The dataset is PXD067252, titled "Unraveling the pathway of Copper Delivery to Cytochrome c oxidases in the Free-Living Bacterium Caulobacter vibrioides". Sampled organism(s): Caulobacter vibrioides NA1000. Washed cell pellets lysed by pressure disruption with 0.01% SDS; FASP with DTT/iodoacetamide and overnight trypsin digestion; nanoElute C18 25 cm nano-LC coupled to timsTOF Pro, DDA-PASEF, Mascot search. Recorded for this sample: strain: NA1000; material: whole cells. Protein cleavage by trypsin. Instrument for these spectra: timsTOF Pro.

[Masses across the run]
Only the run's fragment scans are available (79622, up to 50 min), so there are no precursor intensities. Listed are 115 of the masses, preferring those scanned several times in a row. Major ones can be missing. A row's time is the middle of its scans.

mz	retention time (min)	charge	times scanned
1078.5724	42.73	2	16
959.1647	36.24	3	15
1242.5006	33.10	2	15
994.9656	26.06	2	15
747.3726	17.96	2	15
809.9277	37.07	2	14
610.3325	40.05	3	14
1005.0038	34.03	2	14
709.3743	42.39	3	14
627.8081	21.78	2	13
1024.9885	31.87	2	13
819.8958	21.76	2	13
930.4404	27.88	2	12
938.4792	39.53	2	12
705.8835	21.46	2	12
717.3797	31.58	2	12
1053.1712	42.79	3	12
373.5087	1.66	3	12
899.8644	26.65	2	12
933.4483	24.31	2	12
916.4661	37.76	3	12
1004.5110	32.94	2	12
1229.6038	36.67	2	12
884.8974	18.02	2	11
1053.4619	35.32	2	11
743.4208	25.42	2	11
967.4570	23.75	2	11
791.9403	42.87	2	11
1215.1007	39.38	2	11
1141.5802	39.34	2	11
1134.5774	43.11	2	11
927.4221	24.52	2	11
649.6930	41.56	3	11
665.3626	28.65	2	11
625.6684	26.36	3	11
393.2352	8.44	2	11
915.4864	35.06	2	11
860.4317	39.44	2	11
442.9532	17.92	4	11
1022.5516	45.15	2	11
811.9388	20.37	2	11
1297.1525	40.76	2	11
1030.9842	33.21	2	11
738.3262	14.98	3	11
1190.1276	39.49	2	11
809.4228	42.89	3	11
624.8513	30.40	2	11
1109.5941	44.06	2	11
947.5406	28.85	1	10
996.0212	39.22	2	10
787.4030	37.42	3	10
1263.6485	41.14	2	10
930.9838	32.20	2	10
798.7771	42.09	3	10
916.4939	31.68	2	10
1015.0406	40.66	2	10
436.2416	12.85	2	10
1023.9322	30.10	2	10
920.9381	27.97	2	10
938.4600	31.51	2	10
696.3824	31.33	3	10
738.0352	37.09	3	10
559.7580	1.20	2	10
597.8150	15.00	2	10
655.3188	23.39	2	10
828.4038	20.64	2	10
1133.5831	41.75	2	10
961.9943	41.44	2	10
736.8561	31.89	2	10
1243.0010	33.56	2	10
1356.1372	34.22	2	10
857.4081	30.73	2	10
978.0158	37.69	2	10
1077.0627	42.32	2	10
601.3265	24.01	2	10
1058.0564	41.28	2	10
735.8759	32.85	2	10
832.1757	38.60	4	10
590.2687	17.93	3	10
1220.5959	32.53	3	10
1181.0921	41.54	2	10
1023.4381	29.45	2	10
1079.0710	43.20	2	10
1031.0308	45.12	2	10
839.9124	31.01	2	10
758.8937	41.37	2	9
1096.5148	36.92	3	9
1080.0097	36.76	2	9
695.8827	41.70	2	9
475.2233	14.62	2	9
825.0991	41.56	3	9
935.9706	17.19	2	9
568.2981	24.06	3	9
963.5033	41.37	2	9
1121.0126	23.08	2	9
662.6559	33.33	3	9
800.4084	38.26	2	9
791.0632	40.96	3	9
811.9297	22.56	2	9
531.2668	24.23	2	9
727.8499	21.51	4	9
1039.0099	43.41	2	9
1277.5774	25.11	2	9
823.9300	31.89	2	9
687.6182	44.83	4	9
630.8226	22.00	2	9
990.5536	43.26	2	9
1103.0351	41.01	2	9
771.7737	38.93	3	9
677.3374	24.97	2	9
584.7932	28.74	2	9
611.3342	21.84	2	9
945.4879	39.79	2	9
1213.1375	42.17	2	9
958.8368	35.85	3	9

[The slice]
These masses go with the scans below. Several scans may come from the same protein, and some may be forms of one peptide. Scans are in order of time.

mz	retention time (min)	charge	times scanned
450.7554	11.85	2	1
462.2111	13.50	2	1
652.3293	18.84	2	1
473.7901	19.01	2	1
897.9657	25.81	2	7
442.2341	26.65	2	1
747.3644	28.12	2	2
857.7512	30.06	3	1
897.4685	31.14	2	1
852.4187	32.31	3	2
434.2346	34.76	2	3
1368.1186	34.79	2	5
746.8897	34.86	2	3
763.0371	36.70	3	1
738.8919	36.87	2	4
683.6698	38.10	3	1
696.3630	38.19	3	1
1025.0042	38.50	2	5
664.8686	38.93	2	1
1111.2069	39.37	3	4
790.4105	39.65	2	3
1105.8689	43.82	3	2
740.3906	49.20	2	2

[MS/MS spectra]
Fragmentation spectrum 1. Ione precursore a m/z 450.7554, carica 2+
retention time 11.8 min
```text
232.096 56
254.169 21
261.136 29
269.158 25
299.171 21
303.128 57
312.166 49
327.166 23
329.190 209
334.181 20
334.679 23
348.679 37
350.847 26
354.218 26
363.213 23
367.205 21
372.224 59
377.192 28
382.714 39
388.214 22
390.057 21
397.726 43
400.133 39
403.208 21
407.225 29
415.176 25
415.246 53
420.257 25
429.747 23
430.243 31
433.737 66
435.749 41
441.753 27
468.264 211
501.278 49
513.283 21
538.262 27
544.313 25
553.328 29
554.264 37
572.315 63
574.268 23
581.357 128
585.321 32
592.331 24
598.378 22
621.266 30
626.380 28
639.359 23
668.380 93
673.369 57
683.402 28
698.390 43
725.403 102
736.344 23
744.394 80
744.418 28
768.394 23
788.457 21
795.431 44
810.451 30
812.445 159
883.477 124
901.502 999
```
Ions assigned: b4 at 303.128, y3-NH3 at 312.166, y3 at 329.190, y7-NH3²⁺ at 363.213, precursor-H2O²⁺ at 441.753, y4-NH3 at 468.264, b6 at 572.315, y5-NH3 at 581.357, y5 at 598.378, y6-NH3 at 668.380, y7-NH3 at 725.403, y8-NH3 at 812.445
Call: ASGSLRPGR [90%]
Protein: Uncharacterized protein (CCNA_03014, A0A0H3CB71)

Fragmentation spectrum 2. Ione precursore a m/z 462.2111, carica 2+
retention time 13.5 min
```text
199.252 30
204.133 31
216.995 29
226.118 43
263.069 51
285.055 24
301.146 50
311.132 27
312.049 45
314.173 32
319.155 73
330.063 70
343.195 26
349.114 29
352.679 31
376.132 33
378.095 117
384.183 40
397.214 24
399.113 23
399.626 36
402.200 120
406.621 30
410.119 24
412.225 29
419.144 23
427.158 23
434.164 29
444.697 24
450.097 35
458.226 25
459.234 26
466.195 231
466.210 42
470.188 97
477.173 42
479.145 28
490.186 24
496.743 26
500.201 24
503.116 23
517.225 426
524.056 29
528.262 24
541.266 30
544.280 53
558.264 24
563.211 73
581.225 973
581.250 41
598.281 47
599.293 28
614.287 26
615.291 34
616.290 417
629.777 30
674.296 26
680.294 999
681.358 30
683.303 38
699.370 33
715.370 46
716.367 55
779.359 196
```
Ions assigned: y2 at 204.133, b3-H2O at 226.118, DM[+15.9949] internal at 263.069, y3-H2O at 301.146, VVD internal at 314.173, y3 at 319.155, b4 at 343.195, DM[+15.9949]D internal at 378.095, y4-CH4SO at 402.200, b5 at 458.226, y4 at 466.195, y5-CH4SO at 517.225, y5-H2O at 563.211, y5 at 581.225, y6-CH4SO at 616.290, y6 at 680.294, y7 at 779.359
Call: GSVVDM[+15.9949]DGK [99%]
Protein: Elongation factor P (efp, B8H1A0)

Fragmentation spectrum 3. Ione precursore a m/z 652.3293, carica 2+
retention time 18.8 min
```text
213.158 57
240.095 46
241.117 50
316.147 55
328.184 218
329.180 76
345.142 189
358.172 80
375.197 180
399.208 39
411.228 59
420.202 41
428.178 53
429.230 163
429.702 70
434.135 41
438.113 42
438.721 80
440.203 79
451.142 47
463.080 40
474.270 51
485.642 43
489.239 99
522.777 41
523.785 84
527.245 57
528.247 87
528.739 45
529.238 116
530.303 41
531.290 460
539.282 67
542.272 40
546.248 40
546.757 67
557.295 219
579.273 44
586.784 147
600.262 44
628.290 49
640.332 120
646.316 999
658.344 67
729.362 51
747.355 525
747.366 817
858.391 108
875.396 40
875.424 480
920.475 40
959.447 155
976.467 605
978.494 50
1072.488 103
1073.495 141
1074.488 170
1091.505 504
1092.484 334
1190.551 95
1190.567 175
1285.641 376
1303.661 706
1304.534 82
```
Ions assigned: b2 at 213.158, b3 at 328.184, DTQ internal at 345.142, y3-NH3 at 358.172, y3 at 375.197, b4-H2O at 411.228, b4 at 429.230, y8-NH3²⁺ at 429.702, y4 at 474.270, y5 at 531.290, b5-H2O at 539.282, y10²⁺ at 546.248, b5 at 557.295, y11-H2O²⁺ at 586.784, b6-H2O at 640.332, y6 at 646.316, b6 at 658.344, y7-H2O at 729.362, y7 at 747.366, y8-NH3 at 858.391, y8 at 875.424, y9-NH3 at 959.447, y9 at 976.467, y10-H2O at 1073.495, y10-NH3 at 1074.488, y10 at 1091.505, y11 at 1190.567
Call: IVDTQTN[+0.9840]GVAER [99%]
Protein: Arylamine N-acetyltransferase (CCNA_01634, A0A0H3C732)

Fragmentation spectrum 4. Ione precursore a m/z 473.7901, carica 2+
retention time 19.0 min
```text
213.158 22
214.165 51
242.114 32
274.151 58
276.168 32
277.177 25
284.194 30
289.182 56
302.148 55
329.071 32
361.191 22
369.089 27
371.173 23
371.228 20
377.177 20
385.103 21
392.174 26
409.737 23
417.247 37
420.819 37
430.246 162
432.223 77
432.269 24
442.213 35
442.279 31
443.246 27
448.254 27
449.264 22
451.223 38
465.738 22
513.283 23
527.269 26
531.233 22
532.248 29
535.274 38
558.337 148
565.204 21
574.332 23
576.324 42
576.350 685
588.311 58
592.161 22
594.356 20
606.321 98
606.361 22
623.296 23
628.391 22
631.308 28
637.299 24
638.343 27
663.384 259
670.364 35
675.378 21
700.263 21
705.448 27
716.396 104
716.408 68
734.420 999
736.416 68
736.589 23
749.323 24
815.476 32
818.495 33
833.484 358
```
Ions assigned: b2 at 213.158, SPG internal at 242.114, FK internal at 276.168, b3 at 284.194, PGF internal at 302.148, b4 at 371.228, y8²⁺ at 417.247, PGFK internal at 430.246, y5 at 576.350, y6 at 663.384, y7-H2O at 716.408, y7 at 734.420, y8-H2O at 815.476, y8 at 833.484
Call: IVASPGFKK [99%]
Protein: Aminoacyl-histidine dipeptidase (CCNA_03127, A0A0H3CE08)

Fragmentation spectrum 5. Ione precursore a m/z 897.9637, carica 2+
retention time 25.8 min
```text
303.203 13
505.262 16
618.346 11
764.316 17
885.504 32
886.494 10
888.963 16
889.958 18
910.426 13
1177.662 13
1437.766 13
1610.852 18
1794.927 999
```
Ions assigned: y3 at 303.203, y5 at 505.262, y6 at 618.346, b8-H2O at 764.316, y9 at 885.504, precursor-H2O²⁺ at 888.963, b9 at 910.426, y14 at 1437.766, precursor at 1794.927
Call: GQTASSSYKPAVLSN[+0.9840]GVK [85%]
Protein: Elongation factor P (efp, B8H1A0)

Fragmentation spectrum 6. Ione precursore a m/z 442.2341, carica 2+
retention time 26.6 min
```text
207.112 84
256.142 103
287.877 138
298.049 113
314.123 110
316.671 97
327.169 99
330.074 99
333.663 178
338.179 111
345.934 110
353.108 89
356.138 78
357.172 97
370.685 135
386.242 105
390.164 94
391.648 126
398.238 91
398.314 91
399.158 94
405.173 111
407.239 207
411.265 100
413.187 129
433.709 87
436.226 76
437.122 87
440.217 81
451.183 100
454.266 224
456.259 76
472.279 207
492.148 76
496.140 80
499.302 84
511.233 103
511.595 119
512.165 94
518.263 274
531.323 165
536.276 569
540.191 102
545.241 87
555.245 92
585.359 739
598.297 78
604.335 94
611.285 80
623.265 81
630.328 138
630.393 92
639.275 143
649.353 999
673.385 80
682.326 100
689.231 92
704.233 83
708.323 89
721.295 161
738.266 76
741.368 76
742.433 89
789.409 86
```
Ions assigned: a2 at 207.112, y5-NH3²⁺ at 316.671, y3 at 407.239, y4-CH4SO at 472.279, y4-H2O at 518.263, y4 at 536.276, y5-CH4SO at 585.359, y5 at 649.353
Call: AYLEM[+15.9949]LK [95%]
Protein: Aminoacyl-histidine dipeptidase (CCNA_03127, A0A0H3CE08)

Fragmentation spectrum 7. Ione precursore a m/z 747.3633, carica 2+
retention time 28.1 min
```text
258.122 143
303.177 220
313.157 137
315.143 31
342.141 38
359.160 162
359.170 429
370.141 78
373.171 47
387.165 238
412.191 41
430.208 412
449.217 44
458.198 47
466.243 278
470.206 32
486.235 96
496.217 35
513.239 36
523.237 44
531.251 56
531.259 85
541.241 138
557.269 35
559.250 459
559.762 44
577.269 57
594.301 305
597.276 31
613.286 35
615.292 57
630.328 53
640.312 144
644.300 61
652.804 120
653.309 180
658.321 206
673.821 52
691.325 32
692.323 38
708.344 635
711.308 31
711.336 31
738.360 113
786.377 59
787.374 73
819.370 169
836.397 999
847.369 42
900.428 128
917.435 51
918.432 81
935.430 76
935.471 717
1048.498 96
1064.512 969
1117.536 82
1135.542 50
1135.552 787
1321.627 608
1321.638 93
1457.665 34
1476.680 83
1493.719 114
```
Ions assigned: AW internal at 258.122, y2 at 303.177, b3 at 359.170, WAE internal at 387.165, b4 at 430.208, y3-NH3 at 449.217, y3 at 466.243, WAEV internal at 486.235, a5 at 531.259, b5-H2O at 541.241, b5 at 559.250, y9-NH3²⁺ at 559.762, y4-NH3 at 577.269, y4 at 594.301, a6 at 630.328, b6-H2O at 640.312, y10-NH3²⁺ at 652.804, y10-NH3²⁺ 13C at 653.309, b6 at 658.321, y5-NH3 at 691.325, y5 at 708.344, precursor-H2O²⁺ at 738.360, b7 at 786.377, y6-NH3 at 819.370, y6 at 836.397, b8 at 900.428, y7-NH3 at 918.432, y7 at 935.471, y8 at 1064.512, y9-H2O at 1117.536, y9 at 1135.552, y10 at 1321.627, precursor at 1493.719
Call: TAWAEVQNQYQR [99%]
Protein: LemA protein (CCNA_03568, A0A0H3CDF3)

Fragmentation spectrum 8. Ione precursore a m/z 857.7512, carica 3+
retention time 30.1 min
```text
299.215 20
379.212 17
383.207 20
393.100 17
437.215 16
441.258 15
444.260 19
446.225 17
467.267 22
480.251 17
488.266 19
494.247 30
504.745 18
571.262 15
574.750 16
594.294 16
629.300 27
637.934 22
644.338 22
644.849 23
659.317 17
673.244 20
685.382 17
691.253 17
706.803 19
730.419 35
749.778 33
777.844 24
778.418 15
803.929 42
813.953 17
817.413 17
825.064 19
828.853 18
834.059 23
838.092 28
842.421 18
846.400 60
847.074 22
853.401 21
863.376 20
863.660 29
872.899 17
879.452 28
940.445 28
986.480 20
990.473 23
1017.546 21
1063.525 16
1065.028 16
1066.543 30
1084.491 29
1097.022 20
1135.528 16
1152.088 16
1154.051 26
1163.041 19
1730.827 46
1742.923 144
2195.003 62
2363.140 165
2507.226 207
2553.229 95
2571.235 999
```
Ions assigned: b4 at 379.212, b5 at 480.251, b6 at 594.294, y13²⁺ at 644.338, y7 at 730.419, b15²⁺ at 777.844, b17-NH3²⁺ at 863.376, b19-H2O²⁺ at 990.473, y10 at 1017.546, b10 at 1084.491, y21²⁺ at 1097.022, b23-NH3²⁺ at 1154.051, y23 at 2363.140, precursor at 2571.235
Call: AHGLTNVEM[+15.9949]DAEGNVMGVRPGTATK [90%]
Protein: Aminoacyl-histidine dipeptidase (CCNA_03127, A0A0H3CE08)

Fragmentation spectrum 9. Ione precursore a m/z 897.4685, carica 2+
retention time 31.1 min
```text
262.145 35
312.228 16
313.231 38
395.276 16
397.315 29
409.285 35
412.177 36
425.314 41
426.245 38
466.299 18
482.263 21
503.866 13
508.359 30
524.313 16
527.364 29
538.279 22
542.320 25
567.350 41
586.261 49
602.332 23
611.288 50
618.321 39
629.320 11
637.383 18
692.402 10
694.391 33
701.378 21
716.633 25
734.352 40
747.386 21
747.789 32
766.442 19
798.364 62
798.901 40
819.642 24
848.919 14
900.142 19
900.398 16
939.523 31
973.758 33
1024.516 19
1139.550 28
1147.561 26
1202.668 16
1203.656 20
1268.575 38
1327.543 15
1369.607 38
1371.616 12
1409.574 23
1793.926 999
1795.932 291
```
Ions assigned: b3 at 312.228, a4 at 397.315, b4 at 425.314, b5-H2O at 508.359, y5 at 618.321, b6-H2O at 637.383, y9 at 1024.516, y10 at 1139.550, y11 at 1268.575, y12 at 1369.607, precursor at 1793.926
Call: VVILTEDGSYVERAKD [90%]
Protein: Elongation factor P (efp, B8H1A0)

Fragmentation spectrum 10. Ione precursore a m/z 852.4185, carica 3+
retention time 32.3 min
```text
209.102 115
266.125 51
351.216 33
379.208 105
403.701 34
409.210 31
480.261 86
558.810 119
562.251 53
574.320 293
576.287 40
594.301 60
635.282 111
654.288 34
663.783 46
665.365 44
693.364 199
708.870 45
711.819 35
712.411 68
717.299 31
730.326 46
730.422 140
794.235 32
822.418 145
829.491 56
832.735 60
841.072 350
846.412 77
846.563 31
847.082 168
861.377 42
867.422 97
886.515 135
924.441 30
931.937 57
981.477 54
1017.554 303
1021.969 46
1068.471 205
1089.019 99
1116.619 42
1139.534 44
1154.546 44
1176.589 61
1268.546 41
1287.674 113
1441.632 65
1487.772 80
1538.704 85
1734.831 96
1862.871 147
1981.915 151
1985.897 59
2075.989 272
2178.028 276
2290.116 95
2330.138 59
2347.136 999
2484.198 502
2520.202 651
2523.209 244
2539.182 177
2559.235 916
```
Relative to scan 8, the neutral mass is about 16.00 Da lighter. Shared peaks include that scan's b4, b5, b6, y7 and y10. Shifted by that mass, divided by the ion's charge: scan 8's b10 to 1068.471, y21²⁺ to 1089.019, y23 to 2347.136.
Ions assigned: b2 at 209.102, b3 at 266.125, a4 at 351.216, b4 at 379.208, b5 at 480.261, y11²⁺ at 558.810, y6 at 574.320, b6-H2O at 576.287, b6 at 594.301, b13-H2O²⁺ at 654.288, b7 at 693.364, y14²⁺ at 708.870, y7-H2O at 712.411, y7 at 730.422, b8 at 822.418, y8 at 829.491, precursor-H2O³⁺ at 846.412, y17²⁺ at 867.422, y9 at 886.515, y18²⁺ at 931.937, y19²⁺ at 981.477, y10 at 1017.554, b10 at 1068.471, y21²⁺ at 1089.019, y11 at 1116.619, b11 at 1139.534, b23²⁺ at 1154.546, b12 at 1268.546, y13 at 1287.674, y15 at 1487.772, b15 at 1538.704, y18 at 1862.871, b19 at 1981.915, y20 at 2075.989, y22 at 2290.116, y23-NH3 at 2330.138, y23 at 2347.136, y24 at 2484.198
Call: AHGLTNVEMDAEGNVMGVRPGTATK [99%]
Protein: Aminoacyl-histidine dipeptidase (CCNA_03127, A0A0H3CE08)

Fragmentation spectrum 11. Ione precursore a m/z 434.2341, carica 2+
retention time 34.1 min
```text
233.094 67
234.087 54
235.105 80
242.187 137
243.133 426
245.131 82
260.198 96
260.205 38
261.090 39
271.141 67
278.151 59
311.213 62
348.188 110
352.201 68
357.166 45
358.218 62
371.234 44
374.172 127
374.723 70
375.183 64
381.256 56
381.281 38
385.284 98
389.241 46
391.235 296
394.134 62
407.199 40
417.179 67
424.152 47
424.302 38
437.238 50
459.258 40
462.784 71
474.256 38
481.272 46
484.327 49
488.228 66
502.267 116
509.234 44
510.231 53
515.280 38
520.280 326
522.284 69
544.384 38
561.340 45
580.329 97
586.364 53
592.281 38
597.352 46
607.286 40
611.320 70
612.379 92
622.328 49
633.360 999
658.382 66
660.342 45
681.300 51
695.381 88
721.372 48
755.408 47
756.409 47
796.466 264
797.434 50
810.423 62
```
Against scan 6, this peptide measures about 16.00 Da lighter. Shifted by that mass: scan 6's y3 to 391.235, y4 to 520.280, y5 to 633.360.
Ions assigned: b2 at 235.105, y2-H2O at 242.187, y2 at 260.198, b3 at 348.188, LEM internal at 374.172, y3 at 391.235, y4-H2O at 502.267, y4 at 520.280, y5 at 633.360, b6 at 721.372
Call: AYLEMLK [99%]
Protein: Aminoacyl-histidine dipeptidase (CCNA_03127, A0A0H3CE08)

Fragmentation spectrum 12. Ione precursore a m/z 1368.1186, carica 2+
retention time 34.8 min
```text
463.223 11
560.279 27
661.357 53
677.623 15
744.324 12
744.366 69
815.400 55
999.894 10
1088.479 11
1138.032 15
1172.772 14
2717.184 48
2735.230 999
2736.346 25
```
Ions assigned: b4 at 463.223, y6 at 560.279, b6 at 661.357, y8 at 744.366, y9 at 815.400, precursor at 2735.230
Call: IYGEVVGYAANSDGYDM[+15.9949]VAPSGEGAAR [60%]
Protein: 3-oxoacyl-[acyl-carrier-protein] synthase 1 (CCNA_03835, A0A0H3CCM3), if the peptide is right

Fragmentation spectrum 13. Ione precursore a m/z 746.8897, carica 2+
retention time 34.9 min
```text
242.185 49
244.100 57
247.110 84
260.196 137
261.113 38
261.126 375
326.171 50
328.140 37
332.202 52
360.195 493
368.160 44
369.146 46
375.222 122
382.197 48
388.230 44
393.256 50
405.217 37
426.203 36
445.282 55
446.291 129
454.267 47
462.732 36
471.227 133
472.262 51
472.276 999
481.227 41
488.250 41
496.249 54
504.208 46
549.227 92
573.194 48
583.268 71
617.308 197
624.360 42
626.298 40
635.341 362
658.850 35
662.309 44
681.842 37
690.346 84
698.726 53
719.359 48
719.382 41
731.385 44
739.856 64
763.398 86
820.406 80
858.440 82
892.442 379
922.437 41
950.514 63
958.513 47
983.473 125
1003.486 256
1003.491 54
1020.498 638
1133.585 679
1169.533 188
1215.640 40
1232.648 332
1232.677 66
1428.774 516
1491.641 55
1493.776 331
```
Ions assigned: y2-H2O at 242.185, M[+15.9949]V internal at 247.110, y2 at 260.196, b2 at 261.126, PDL internal at 326.171, a3 at 332.202, b3 at 360.195, y3 at 375.222, y6²⁺ at 382.197, y4-H2O at 454.267, y4 at 472.276, M[+15.9949]VIQ internal at 488.250, QYPD internal at 504.208, QEQY internal at 549.227, y5 at 635.341, y11-NH3²⁺ at 681.842, y11²⁺ at 690.346, y6 at 763.398, b7 at 858.440, y7 at 892.442, b8-H2O at 1003.491, y8 at 1020.498, y9 at 1133.585, y10 at 1232.648
Call: LM[+15.9949]VIQEQYPDLK [99%]
Protein: LemA protein (CCNA_03568, A0A0H3CDF3)

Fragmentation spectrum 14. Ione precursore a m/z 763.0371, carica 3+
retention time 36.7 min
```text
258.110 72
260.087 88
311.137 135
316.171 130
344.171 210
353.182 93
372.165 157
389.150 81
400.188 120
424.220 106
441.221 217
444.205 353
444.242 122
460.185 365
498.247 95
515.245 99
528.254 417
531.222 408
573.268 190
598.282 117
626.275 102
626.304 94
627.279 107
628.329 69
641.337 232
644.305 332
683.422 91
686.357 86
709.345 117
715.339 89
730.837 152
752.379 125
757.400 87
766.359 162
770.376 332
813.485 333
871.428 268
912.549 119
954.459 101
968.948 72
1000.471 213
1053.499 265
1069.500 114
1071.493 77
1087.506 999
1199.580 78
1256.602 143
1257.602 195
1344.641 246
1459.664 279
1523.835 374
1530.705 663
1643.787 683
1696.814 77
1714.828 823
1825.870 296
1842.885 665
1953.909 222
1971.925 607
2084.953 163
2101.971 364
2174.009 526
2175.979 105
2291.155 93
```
Ions assigned: EQ internal at 258.110, DSG internal at 260.087, b3 at 316.171, MEQ internal at 389.150, y3 at 441.221, AMEQ internal at 460.185, y4 at 528.254, b5 at 573.268, b6-NH3 at 627.279, y5 at 641.337, b6 at 644.305, b7 at 757.400, y6 at 770.376, y7 at 871.428, y8 at 1000.471, b11-H2O at 1069.500, b11 at 1087.506, y11 at 1257.602, y12 at 1344.641, y13 at 1459.664, y14 at 1530.705, y15 at 1643.787, y16-H2O at 1696.814, y16 at 1714.828, y17-NH3 at 1825.870, y17 at 1842.885, y18-H2O at 1953.909, y18 at 1971.925, y19-H2O at 2084.953, y20 at 2174.009
Call: IAMEQAIADSGLSETELSHER [50%]; else IAMEQAIADSGLSETEISHER [50%]
Mass alone cannot separate the I and L versions.
Protein: 3-oxoacyl-[acyl-carrier-protein] synthase 1 (CCNA_03835, A0A0H3CCM3)

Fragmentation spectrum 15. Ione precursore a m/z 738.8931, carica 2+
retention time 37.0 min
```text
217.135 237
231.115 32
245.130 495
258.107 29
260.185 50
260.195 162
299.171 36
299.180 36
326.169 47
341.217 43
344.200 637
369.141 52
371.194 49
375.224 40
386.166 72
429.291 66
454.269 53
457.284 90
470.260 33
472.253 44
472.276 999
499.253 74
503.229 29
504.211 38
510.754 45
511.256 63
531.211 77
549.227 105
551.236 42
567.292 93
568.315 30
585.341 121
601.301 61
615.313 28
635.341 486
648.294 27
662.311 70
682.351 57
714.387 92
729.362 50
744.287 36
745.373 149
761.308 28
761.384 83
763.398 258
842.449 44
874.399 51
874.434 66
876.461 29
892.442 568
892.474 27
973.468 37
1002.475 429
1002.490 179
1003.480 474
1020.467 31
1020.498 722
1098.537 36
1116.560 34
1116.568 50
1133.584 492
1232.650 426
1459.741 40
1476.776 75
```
Compared with scan 13, the neutral mass is about 15.99 Da lighter. The peaks in common include that scan's y3, y4, y5, y6, y7, y8, y9 and y10. Shifted by that mass, divided by the ion's charge: that scan's b2 to 245.130, b3 to 344.200, b7 to 842.449, y11²⁺ to 682.351.
Ions assigned: a2 at 217.135, MV internal at 231.115, b2 at 245.130, QE internal at 258.107, y2 at 260.195, PDL internal at 326.169, VIQ internal at 341.217, b3 at 344.200, IQE internal at 371.194, y3 at 375.224, QEQ internal at 386.166, a4 at 429.291, y4-H2O at 454.269, b4 at 457.284, VIQE internal at 470.260, y4 at 472.276, IQEQ internal at 499.253, QYPD internal at 504.211, y8²⁺ at 510.754, QEQY internal at 549.227, y9²⁺ at 567.292, b5-NH3 at 568.315, b5 at 585.341, y5 at 635.341, y11²⁺ at 682.351, b6 at 714.387, y6 at 763.398, b7 at 842.449, y7-H2O at 874.434, y7 at 892.442, y8-H2O at 1002.490, y8-NH3 at 1003.480, y8 at 1020.498, y9-NH3 at 1116.560, y9 at 1133.584, y10 at 1232.650, precursor at 1476.776
Call: LMVIQEQYPDLK [99%]
Protein: LemA protein (CCNA_03568, A0A0H3CDF3)

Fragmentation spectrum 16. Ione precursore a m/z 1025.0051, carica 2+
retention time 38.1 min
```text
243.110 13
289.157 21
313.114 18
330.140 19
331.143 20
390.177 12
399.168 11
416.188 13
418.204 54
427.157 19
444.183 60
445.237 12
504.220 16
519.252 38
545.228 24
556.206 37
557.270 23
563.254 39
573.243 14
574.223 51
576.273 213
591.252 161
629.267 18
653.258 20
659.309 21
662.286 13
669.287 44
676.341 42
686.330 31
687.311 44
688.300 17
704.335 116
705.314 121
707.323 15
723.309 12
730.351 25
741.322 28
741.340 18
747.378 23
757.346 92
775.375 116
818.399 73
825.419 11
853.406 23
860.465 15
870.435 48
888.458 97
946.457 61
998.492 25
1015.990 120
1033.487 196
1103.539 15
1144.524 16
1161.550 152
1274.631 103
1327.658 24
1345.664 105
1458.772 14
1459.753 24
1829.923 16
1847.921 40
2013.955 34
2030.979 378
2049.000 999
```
Ions assigned: NQ internal at 243.110, b3-NH3 at 313.114, b3 at 330.140, QNF internal at 390.177, a4 at 416.188, y3 at 418.204, b4-NH3 at 427.157, b4 at 444.183, NQNF internal at 504.220, y4 at 519.252, a5 at 563.254, b5-H2O at 573.243, b5-NH3 at 574.223, y5 at 576.273, b5 at 591.252, a6 at 676.341, b6-H2O at 686.330, b6-NH3 at 687.311, b6 at 704.335, y6 at 705.314, a7 at 747.378, b7 at 775.375, y7 at 818.399, a8 at 860.465, b8 at 888.458, y8 at 946.457, precursor-H2O²⁺ at 1015.990, y9 at 1033.487, b10 at 1103.539, y10-NH3 at 1144.524, y10 at 1161.550, y11 at 1274.631, b12-NH3 at 1327.658, y12 at 1345.664, y16-H2O at 1829.923, y16 at 1847.921, precursor at 2049.000
Call: SNQNFLALQSQLEGTENR [99%]
Protein: LemA protein (CCNA_03568, A0A0H3CDF3)

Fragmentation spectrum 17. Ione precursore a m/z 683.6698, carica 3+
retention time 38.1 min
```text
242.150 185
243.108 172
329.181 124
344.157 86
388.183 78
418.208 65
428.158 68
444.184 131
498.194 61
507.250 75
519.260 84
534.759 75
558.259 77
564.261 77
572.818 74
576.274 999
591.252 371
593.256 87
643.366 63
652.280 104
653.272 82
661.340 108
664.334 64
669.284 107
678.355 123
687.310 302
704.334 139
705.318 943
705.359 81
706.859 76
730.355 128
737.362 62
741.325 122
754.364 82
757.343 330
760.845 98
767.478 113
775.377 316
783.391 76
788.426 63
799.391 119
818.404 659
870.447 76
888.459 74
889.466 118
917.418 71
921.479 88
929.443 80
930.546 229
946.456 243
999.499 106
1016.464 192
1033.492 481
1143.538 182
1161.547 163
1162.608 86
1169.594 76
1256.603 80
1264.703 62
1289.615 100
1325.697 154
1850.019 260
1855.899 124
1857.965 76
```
Same neutral mass as scan 16, in a different charge state and at about the same time. Recurring here: that scan's y3, y4, y5, y6, y7, y8, y9 and y10.
Ions assigned: LQ internal at 242.150, NQ internal at 243.108, LQS internal at 329.181, y6-H2O²⁺ at 344.157, y3 at 418.208, b4 at 444.184, y4 at 519.260, y5-H2O at 558.259, y5 at 576.274, b5 at 591.252, y12-H2O²⁺ at 664.334, b6-NH3 at 687.310, b6 at 704.334, y6 at 705.318, b7 at 775.377, y7 at 818.404, b8-H2O at 870.447, b8 at 888.459, y8-NH3 at 929.443, y8 at 946.456, b9-NH3 at 999.499, y9-NH3 at 1016.464, y9 at 1033.492, y10-H2O at 1143.538, y10 at 1161.547
Call: SNQNFLALQSQLEGTENR [99%]
Protein: LemA protein (CCNA_03568, A0A0H3CDF3)

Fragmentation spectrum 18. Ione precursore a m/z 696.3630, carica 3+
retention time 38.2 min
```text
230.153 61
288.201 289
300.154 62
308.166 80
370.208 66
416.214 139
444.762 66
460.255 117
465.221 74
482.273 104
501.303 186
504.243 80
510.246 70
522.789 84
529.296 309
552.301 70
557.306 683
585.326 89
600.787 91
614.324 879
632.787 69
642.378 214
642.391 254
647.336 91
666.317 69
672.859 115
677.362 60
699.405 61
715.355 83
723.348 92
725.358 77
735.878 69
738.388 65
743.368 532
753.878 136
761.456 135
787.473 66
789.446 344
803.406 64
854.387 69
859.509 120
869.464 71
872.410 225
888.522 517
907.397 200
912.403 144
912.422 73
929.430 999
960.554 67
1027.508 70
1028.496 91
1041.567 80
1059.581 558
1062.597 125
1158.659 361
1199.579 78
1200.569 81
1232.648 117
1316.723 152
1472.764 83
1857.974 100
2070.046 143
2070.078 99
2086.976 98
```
Ions assigned: b2 at 230.153, y2 at 288.201, ADI internal at 300.154, VGNV internal at 370.208, b4 at 416.214, b8²⁺ at 444.762, y4 at 460.255, y9²⁺ at 465.221, a5 at 501.303, b5 at 529.296, y5 at 557.306, y6 at 614.324, b6 at 642.378, b13²⁺ at 672.859, y14²⁺ at 723.348, y7-H2O at 725.358, y7 at 743.368, a7 at 761.456, b7 at 789.446, y8-H2O at 854.387, y8 at 872.410, b8 at 888.522, y9-NH3 at 912.403, y9 at 929.430, y10 at 1028.496, b10-H2O at 1041.567, b10 at 1059.581, b11 at 1158.659, y12 at 1199.579
Call: TKADILFVGNVGEEGPGDLR [99%]
Protein: Aminoacyl-histidine dipeptidase (CCNA_03127, A0A0H3CE08)

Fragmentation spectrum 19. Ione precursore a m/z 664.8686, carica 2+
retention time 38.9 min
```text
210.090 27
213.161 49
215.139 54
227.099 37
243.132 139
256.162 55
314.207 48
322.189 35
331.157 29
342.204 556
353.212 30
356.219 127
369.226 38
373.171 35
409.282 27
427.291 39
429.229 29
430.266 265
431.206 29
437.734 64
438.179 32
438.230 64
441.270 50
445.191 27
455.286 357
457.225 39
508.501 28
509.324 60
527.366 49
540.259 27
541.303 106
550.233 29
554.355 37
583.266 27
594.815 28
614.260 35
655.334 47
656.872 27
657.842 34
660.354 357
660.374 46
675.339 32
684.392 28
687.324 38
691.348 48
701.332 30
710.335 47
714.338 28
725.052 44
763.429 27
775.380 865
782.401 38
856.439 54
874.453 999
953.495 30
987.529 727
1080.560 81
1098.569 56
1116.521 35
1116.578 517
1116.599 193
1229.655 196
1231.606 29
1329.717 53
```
Ions assigned: b2 at 213.161, LE-CO internal at 215.139, LE internal at 243.132, a3 at 314.207, b3 at 342.204, LEI internal at 356.219, a4 at 427.291, y4 at 430.266, y8²⁺ at 437.734, VDTE internal at 445.191, b4 at 455.286, y5-H2O at 541.303, b5 at 554.355, y6 at 660.354, y7 at 775.380, y8-H2O at 856.439, y8 at 874.453, y9 at 987.529, y10-H2O at 1098.569, y10 at 1116.578, y11 at 1229.655
Call: VLEIVDTEPSVK [99%]
Protein: Elongation factor P (efp, B8H1A0)

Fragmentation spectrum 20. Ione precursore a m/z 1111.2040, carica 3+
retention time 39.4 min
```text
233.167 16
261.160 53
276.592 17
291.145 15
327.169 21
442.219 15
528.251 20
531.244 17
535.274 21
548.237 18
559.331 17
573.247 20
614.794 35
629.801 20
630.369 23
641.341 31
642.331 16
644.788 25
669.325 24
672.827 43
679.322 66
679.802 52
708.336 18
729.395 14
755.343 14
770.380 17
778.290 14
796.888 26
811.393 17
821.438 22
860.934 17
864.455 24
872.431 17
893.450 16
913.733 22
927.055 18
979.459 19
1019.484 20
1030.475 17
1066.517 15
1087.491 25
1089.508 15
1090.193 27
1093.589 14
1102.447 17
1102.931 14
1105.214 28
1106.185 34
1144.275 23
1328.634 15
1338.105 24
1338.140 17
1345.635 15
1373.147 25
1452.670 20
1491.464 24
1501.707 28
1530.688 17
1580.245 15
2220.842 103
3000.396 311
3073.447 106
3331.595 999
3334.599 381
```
Ions assigned: a2 at 233.167, b2 at 261.160, y4 at 528.251, y5 at 641.341, y12²⁺ at 672.827, y6 at 770.380, b21²⁺ at 1066.517, y9 at 1087.491, precursor-H2O³⁺ at 1105.214, y24-H2O²⁺ at 1328.634, y25²⁺ at 1373.147, y14 at 1530.688, y28 at 3000.396, precursor at 3331.595
Call: FLAPGTAYAHIAM[+15.9949]EQAIADSGLSETELSHER [45%]; else FLAPGTAYAHIAM[+15.9949]EQAIADSGLSETEISHER [45%]
Mass alone cannot separate the I and L versions.
Protein: 3-oxoacyl-[acyl-carrier-protein] synthase 1 (CCNA_03835, A0A0H3CCM3)

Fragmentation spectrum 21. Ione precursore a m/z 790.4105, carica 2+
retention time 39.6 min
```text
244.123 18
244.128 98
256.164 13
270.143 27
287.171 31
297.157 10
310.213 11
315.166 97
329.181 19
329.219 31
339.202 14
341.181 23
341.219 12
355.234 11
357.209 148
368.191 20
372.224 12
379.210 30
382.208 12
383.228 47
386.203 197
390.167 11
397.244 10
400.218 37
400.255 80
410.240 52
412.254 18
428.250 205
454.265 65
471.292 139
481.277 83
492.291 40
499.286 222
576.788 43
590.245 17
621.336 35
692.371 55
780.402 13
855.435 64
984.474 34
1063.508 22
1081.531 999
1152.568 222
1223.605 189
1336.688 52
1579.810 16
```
Ions assigned: b3 at 244.128, IAA internal at 256.164, a4 at 329.219, b4-H2O at 339.202, GVIA internal at 341.219, VIAA internal at 355.234, b4 at 357.209, y3 at 379.210, PEY internal at 390.167, a5 at 400.255, b5-H2O at 410.240, b5 at 428.250, a6 at 471.292, b6-H2O at 481.277, y4 at 492.291, b6 at 499.286, y10²⁺ at 576.788, PEYAE internal at 590.245, y5 at 621.336, y6 at 692.371, y7 at 855.435, y8 at 984.474, y9 at 1081.531, y10 at 1152.568, y11 at 1223.605, y12 at 1336.688, precursor at 1579.810
Call: SGVIAAPEYAELGFR [99%]
Protein: 3-oxoacyl-[acyl-carrier-protein] synthase 1 (CCNA_03835, A0A0H3CCM3)

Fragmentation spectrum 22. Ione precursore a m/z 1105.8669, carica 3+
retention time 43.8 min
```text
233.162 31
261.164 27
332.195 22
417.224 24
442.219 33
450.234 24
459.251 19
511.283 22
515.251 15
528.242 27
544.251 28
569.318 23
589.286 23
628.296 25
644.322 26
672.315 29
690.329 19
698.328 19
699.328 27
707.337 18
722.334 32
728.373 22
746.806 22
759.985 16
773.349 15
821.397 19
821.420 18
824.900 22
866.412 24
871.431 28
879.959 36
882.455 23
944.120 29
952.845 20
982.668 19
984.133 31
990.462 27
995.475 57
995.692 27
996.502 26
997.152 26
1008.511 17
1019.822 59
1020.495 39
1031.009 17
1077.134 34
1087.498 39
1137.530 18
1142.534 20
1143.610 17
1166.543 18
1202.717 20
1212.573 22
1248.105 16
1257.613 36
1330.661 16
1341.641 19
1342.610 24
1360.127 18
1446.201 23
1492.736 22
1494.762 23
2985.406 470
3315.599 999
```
Ions assigned: a2 at 233.162, b2 at 261.164, b3 at 332.195, b10²⁺ at 515.251, y4 at 528.242, y9²⁺ at 544.251, b6-H2O at 569.318, b8 at 821.420, y7 at 871.431, y28³⁺ at 995.475, y9 at 1087.498, y22²⁺ at 1212.573, y23²⁺ at 1248.105, y11 at 1257.613, y28²⁺ at 1492.736, precursor at 3315.599
Call: FLAPGTAYAHIAMEQAIADSGLSETELSHER [45%]; else FLAPGTAYAHIAMEQAIADSGLSETEISHER [45%]
Mass alone cannot separate the I and L versions.
Protein: 3-oxoacyl-[acyl-carrier-protein] synthase 1 (CCNA_03835, A0A0H3CCM3)

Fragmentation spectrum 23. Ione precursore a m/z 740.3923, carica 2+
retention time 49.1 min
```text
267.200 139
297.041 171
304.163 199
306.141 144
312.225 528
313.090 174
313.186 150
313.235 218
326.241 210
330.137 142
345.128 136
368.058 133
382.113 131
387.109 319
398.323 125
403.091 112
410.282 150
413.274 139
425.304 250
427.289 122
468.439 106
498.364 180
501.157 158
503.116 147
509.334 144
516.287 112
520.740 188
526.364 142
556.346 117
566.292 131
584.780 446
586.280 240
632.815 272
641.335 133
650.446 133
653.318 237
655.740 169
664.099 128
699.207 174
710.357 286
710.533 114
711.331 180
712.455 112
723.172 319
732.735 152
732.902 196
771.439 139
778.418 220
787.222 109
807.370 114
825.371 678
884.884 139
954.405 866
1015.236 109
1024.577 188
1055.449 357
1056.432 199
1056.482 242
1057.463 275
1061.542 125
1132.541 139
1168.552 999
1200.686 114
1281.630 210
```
Compared with scan 9, the neutral mass is about 314.15 Da lighter. The peaks in common include that scan's b3 and b4. Moved by the same mass: scan 9's y5 to 304.163 (y2 here), y9 to 710.357 (y6 here), y11 to 954.405 (y8 here), y12 to 1055.449 (y9 here).
Ions assigned: y2 at 304.163, b3 at 312.225, VIL internal at 326.241, b4 at 425.304, VILT internal at 427.289, a5 at 498.364, b5 at 526.364, y4 at 566.292, y10²⁺ at 584.780, y11-NH3²⁺ at 632.815, y5 at 653.318, y6 at 710.357, y7-H2O at 807.370, y7 at 825.371, y8 at 954.405, y9 at 1055.449, y10 at 1168.552, y11 at 1281.630
Call: VVILTEDGSYVER [99%]
Protein: Elongation factor P (efp, B8H1A0)

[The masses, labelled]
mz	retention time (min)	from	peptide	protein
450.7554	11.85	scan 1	ASGSLRPGR	Uncharacterized protein (A0A0H3CB71)
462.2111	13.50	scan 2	GSVVDM[+15.9949]DGK	efp
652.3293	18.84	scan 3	IVDTQTN[+0.9840]GVAER	Arylamine N-acetyltransferase (A0A0H3C732)
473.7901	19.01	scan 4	IVASPGFKK	Aminoacyl-histidine dipeptidase (A0A0H3CE08)
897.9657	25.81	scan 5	GQTASSSYKPAVLSN[+0.9840]GVK	efp
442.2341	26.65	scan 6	AYLEM[+15.9949]LK	Aminoacyl-histidine dipeptidase (A0A0H3CE08)
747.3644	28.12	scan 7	TAWAEVQNQYQR	LemA protein (A0A0H3CDF3)
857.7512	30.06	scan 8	AHGLTNVEM[+15.9949]DAEGNVMGVRPGTATK	Aminoacyl-histidine dipeptidase (A0A0H3CE08)
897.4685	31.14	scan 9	VVILTEDGSYVERAKD	efp
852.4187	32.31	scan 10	AHGLTNVEMDAEGNVMGVRPGTATK	Aminoacyl-histidine dipeptidase (A0A0H3CE08)
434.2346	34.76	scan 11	AYLEMLK	Aminoacyl-histidine dipeptidase (A0A0H3CE08)
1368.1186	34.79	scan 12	IYGEVVGYAANSDGYDM[+15.9949]VAPSGEGAAR (uncertain)	3-oxoacyl-[acyl-carrier-protein] synthase 1 (A0A0H3CCM3), if the peptide is right
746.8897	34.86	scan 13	LM[+15.9949]VIQEQYPDLK	LemA protein (A0A0H3CDF3)
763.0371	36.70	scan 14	IAMEQAIADSGLSETELSHER (I or L uncertain)	3-oxoacyl-[acyl-carrier-protein] synthase 1 (A0A0H3CCM3)
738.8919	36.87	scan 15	LMVIQEQYPDLK	LemA protein (A0A0H3CDF3)
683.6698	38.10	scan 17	SNQNFLALQSQLEGTENR	LemA protein (A0A0H3CDF3)
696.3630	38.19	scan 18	TKADILFVGNVGEEGPGDLR	Aminoacyl-histidine dipeptidase (A0A0H3CE08)
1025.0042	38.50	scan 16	SNQNFLALQSQLEGTENR	LemA protein (A0A0H3CDF3)
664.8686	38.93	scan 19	VLEIVDTEPSVK	efp
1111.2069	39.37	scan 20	FLAPGTAYAHIAM[+15.9949]EQAIADSGLSETELSHER (I or L uncertain)	3-oxoacyl-[acyl-carrier-protein] synthase 1 (A0A0H3CCM3)
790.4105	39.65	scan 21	SGVIAAPEYAELGFR	3-oxoacyl-[acyl-carrier-protein] synthase 1 (A0A0H3CCM3)
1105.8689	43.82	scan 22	FLAPGTAYAHIAMEQAIADSGLSETELSHER (I or L uncertain)	3-oxoacyl-[acyl-carrier-protein] synthase 1 (A0A0H3CCM3)
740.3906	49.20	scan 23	VVILTEDGSYVER	efp

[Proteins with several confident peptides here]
- Scans 2, 5, 9, 19 and 23: 5 peptides of Elongation factor P (efp, B8H1A0). These scans cover residues 11-19, 131-160 and 173-188 of its 188 residues.
- Scans 4, 6, 8, 10, 11 and 18: 4 peptides of Aminoacyl-histidine dipeptidase (CCNA_03127, A0A0H3CE08). These scans cover residues 36-44, 79-110 and 170-189 of its 432 residues.
- Scans 7, 13, 15, 16 and 17: 3 peptides of LemA protein (CCNA_03568, A0A0H3CDF3). These scans cover residues 43-54 and 120-149 of its 216 residues.
- Scans 14, 20, 21 and 22: 3 peptides of 3-oxoacyl-[acyl-carrier-protein] synthase 1 (CCNA_03835, A0A0H3CCM3). These scans cover residues 31-45 and 67-97 of its 403 residues. Scan 12 may belong here too.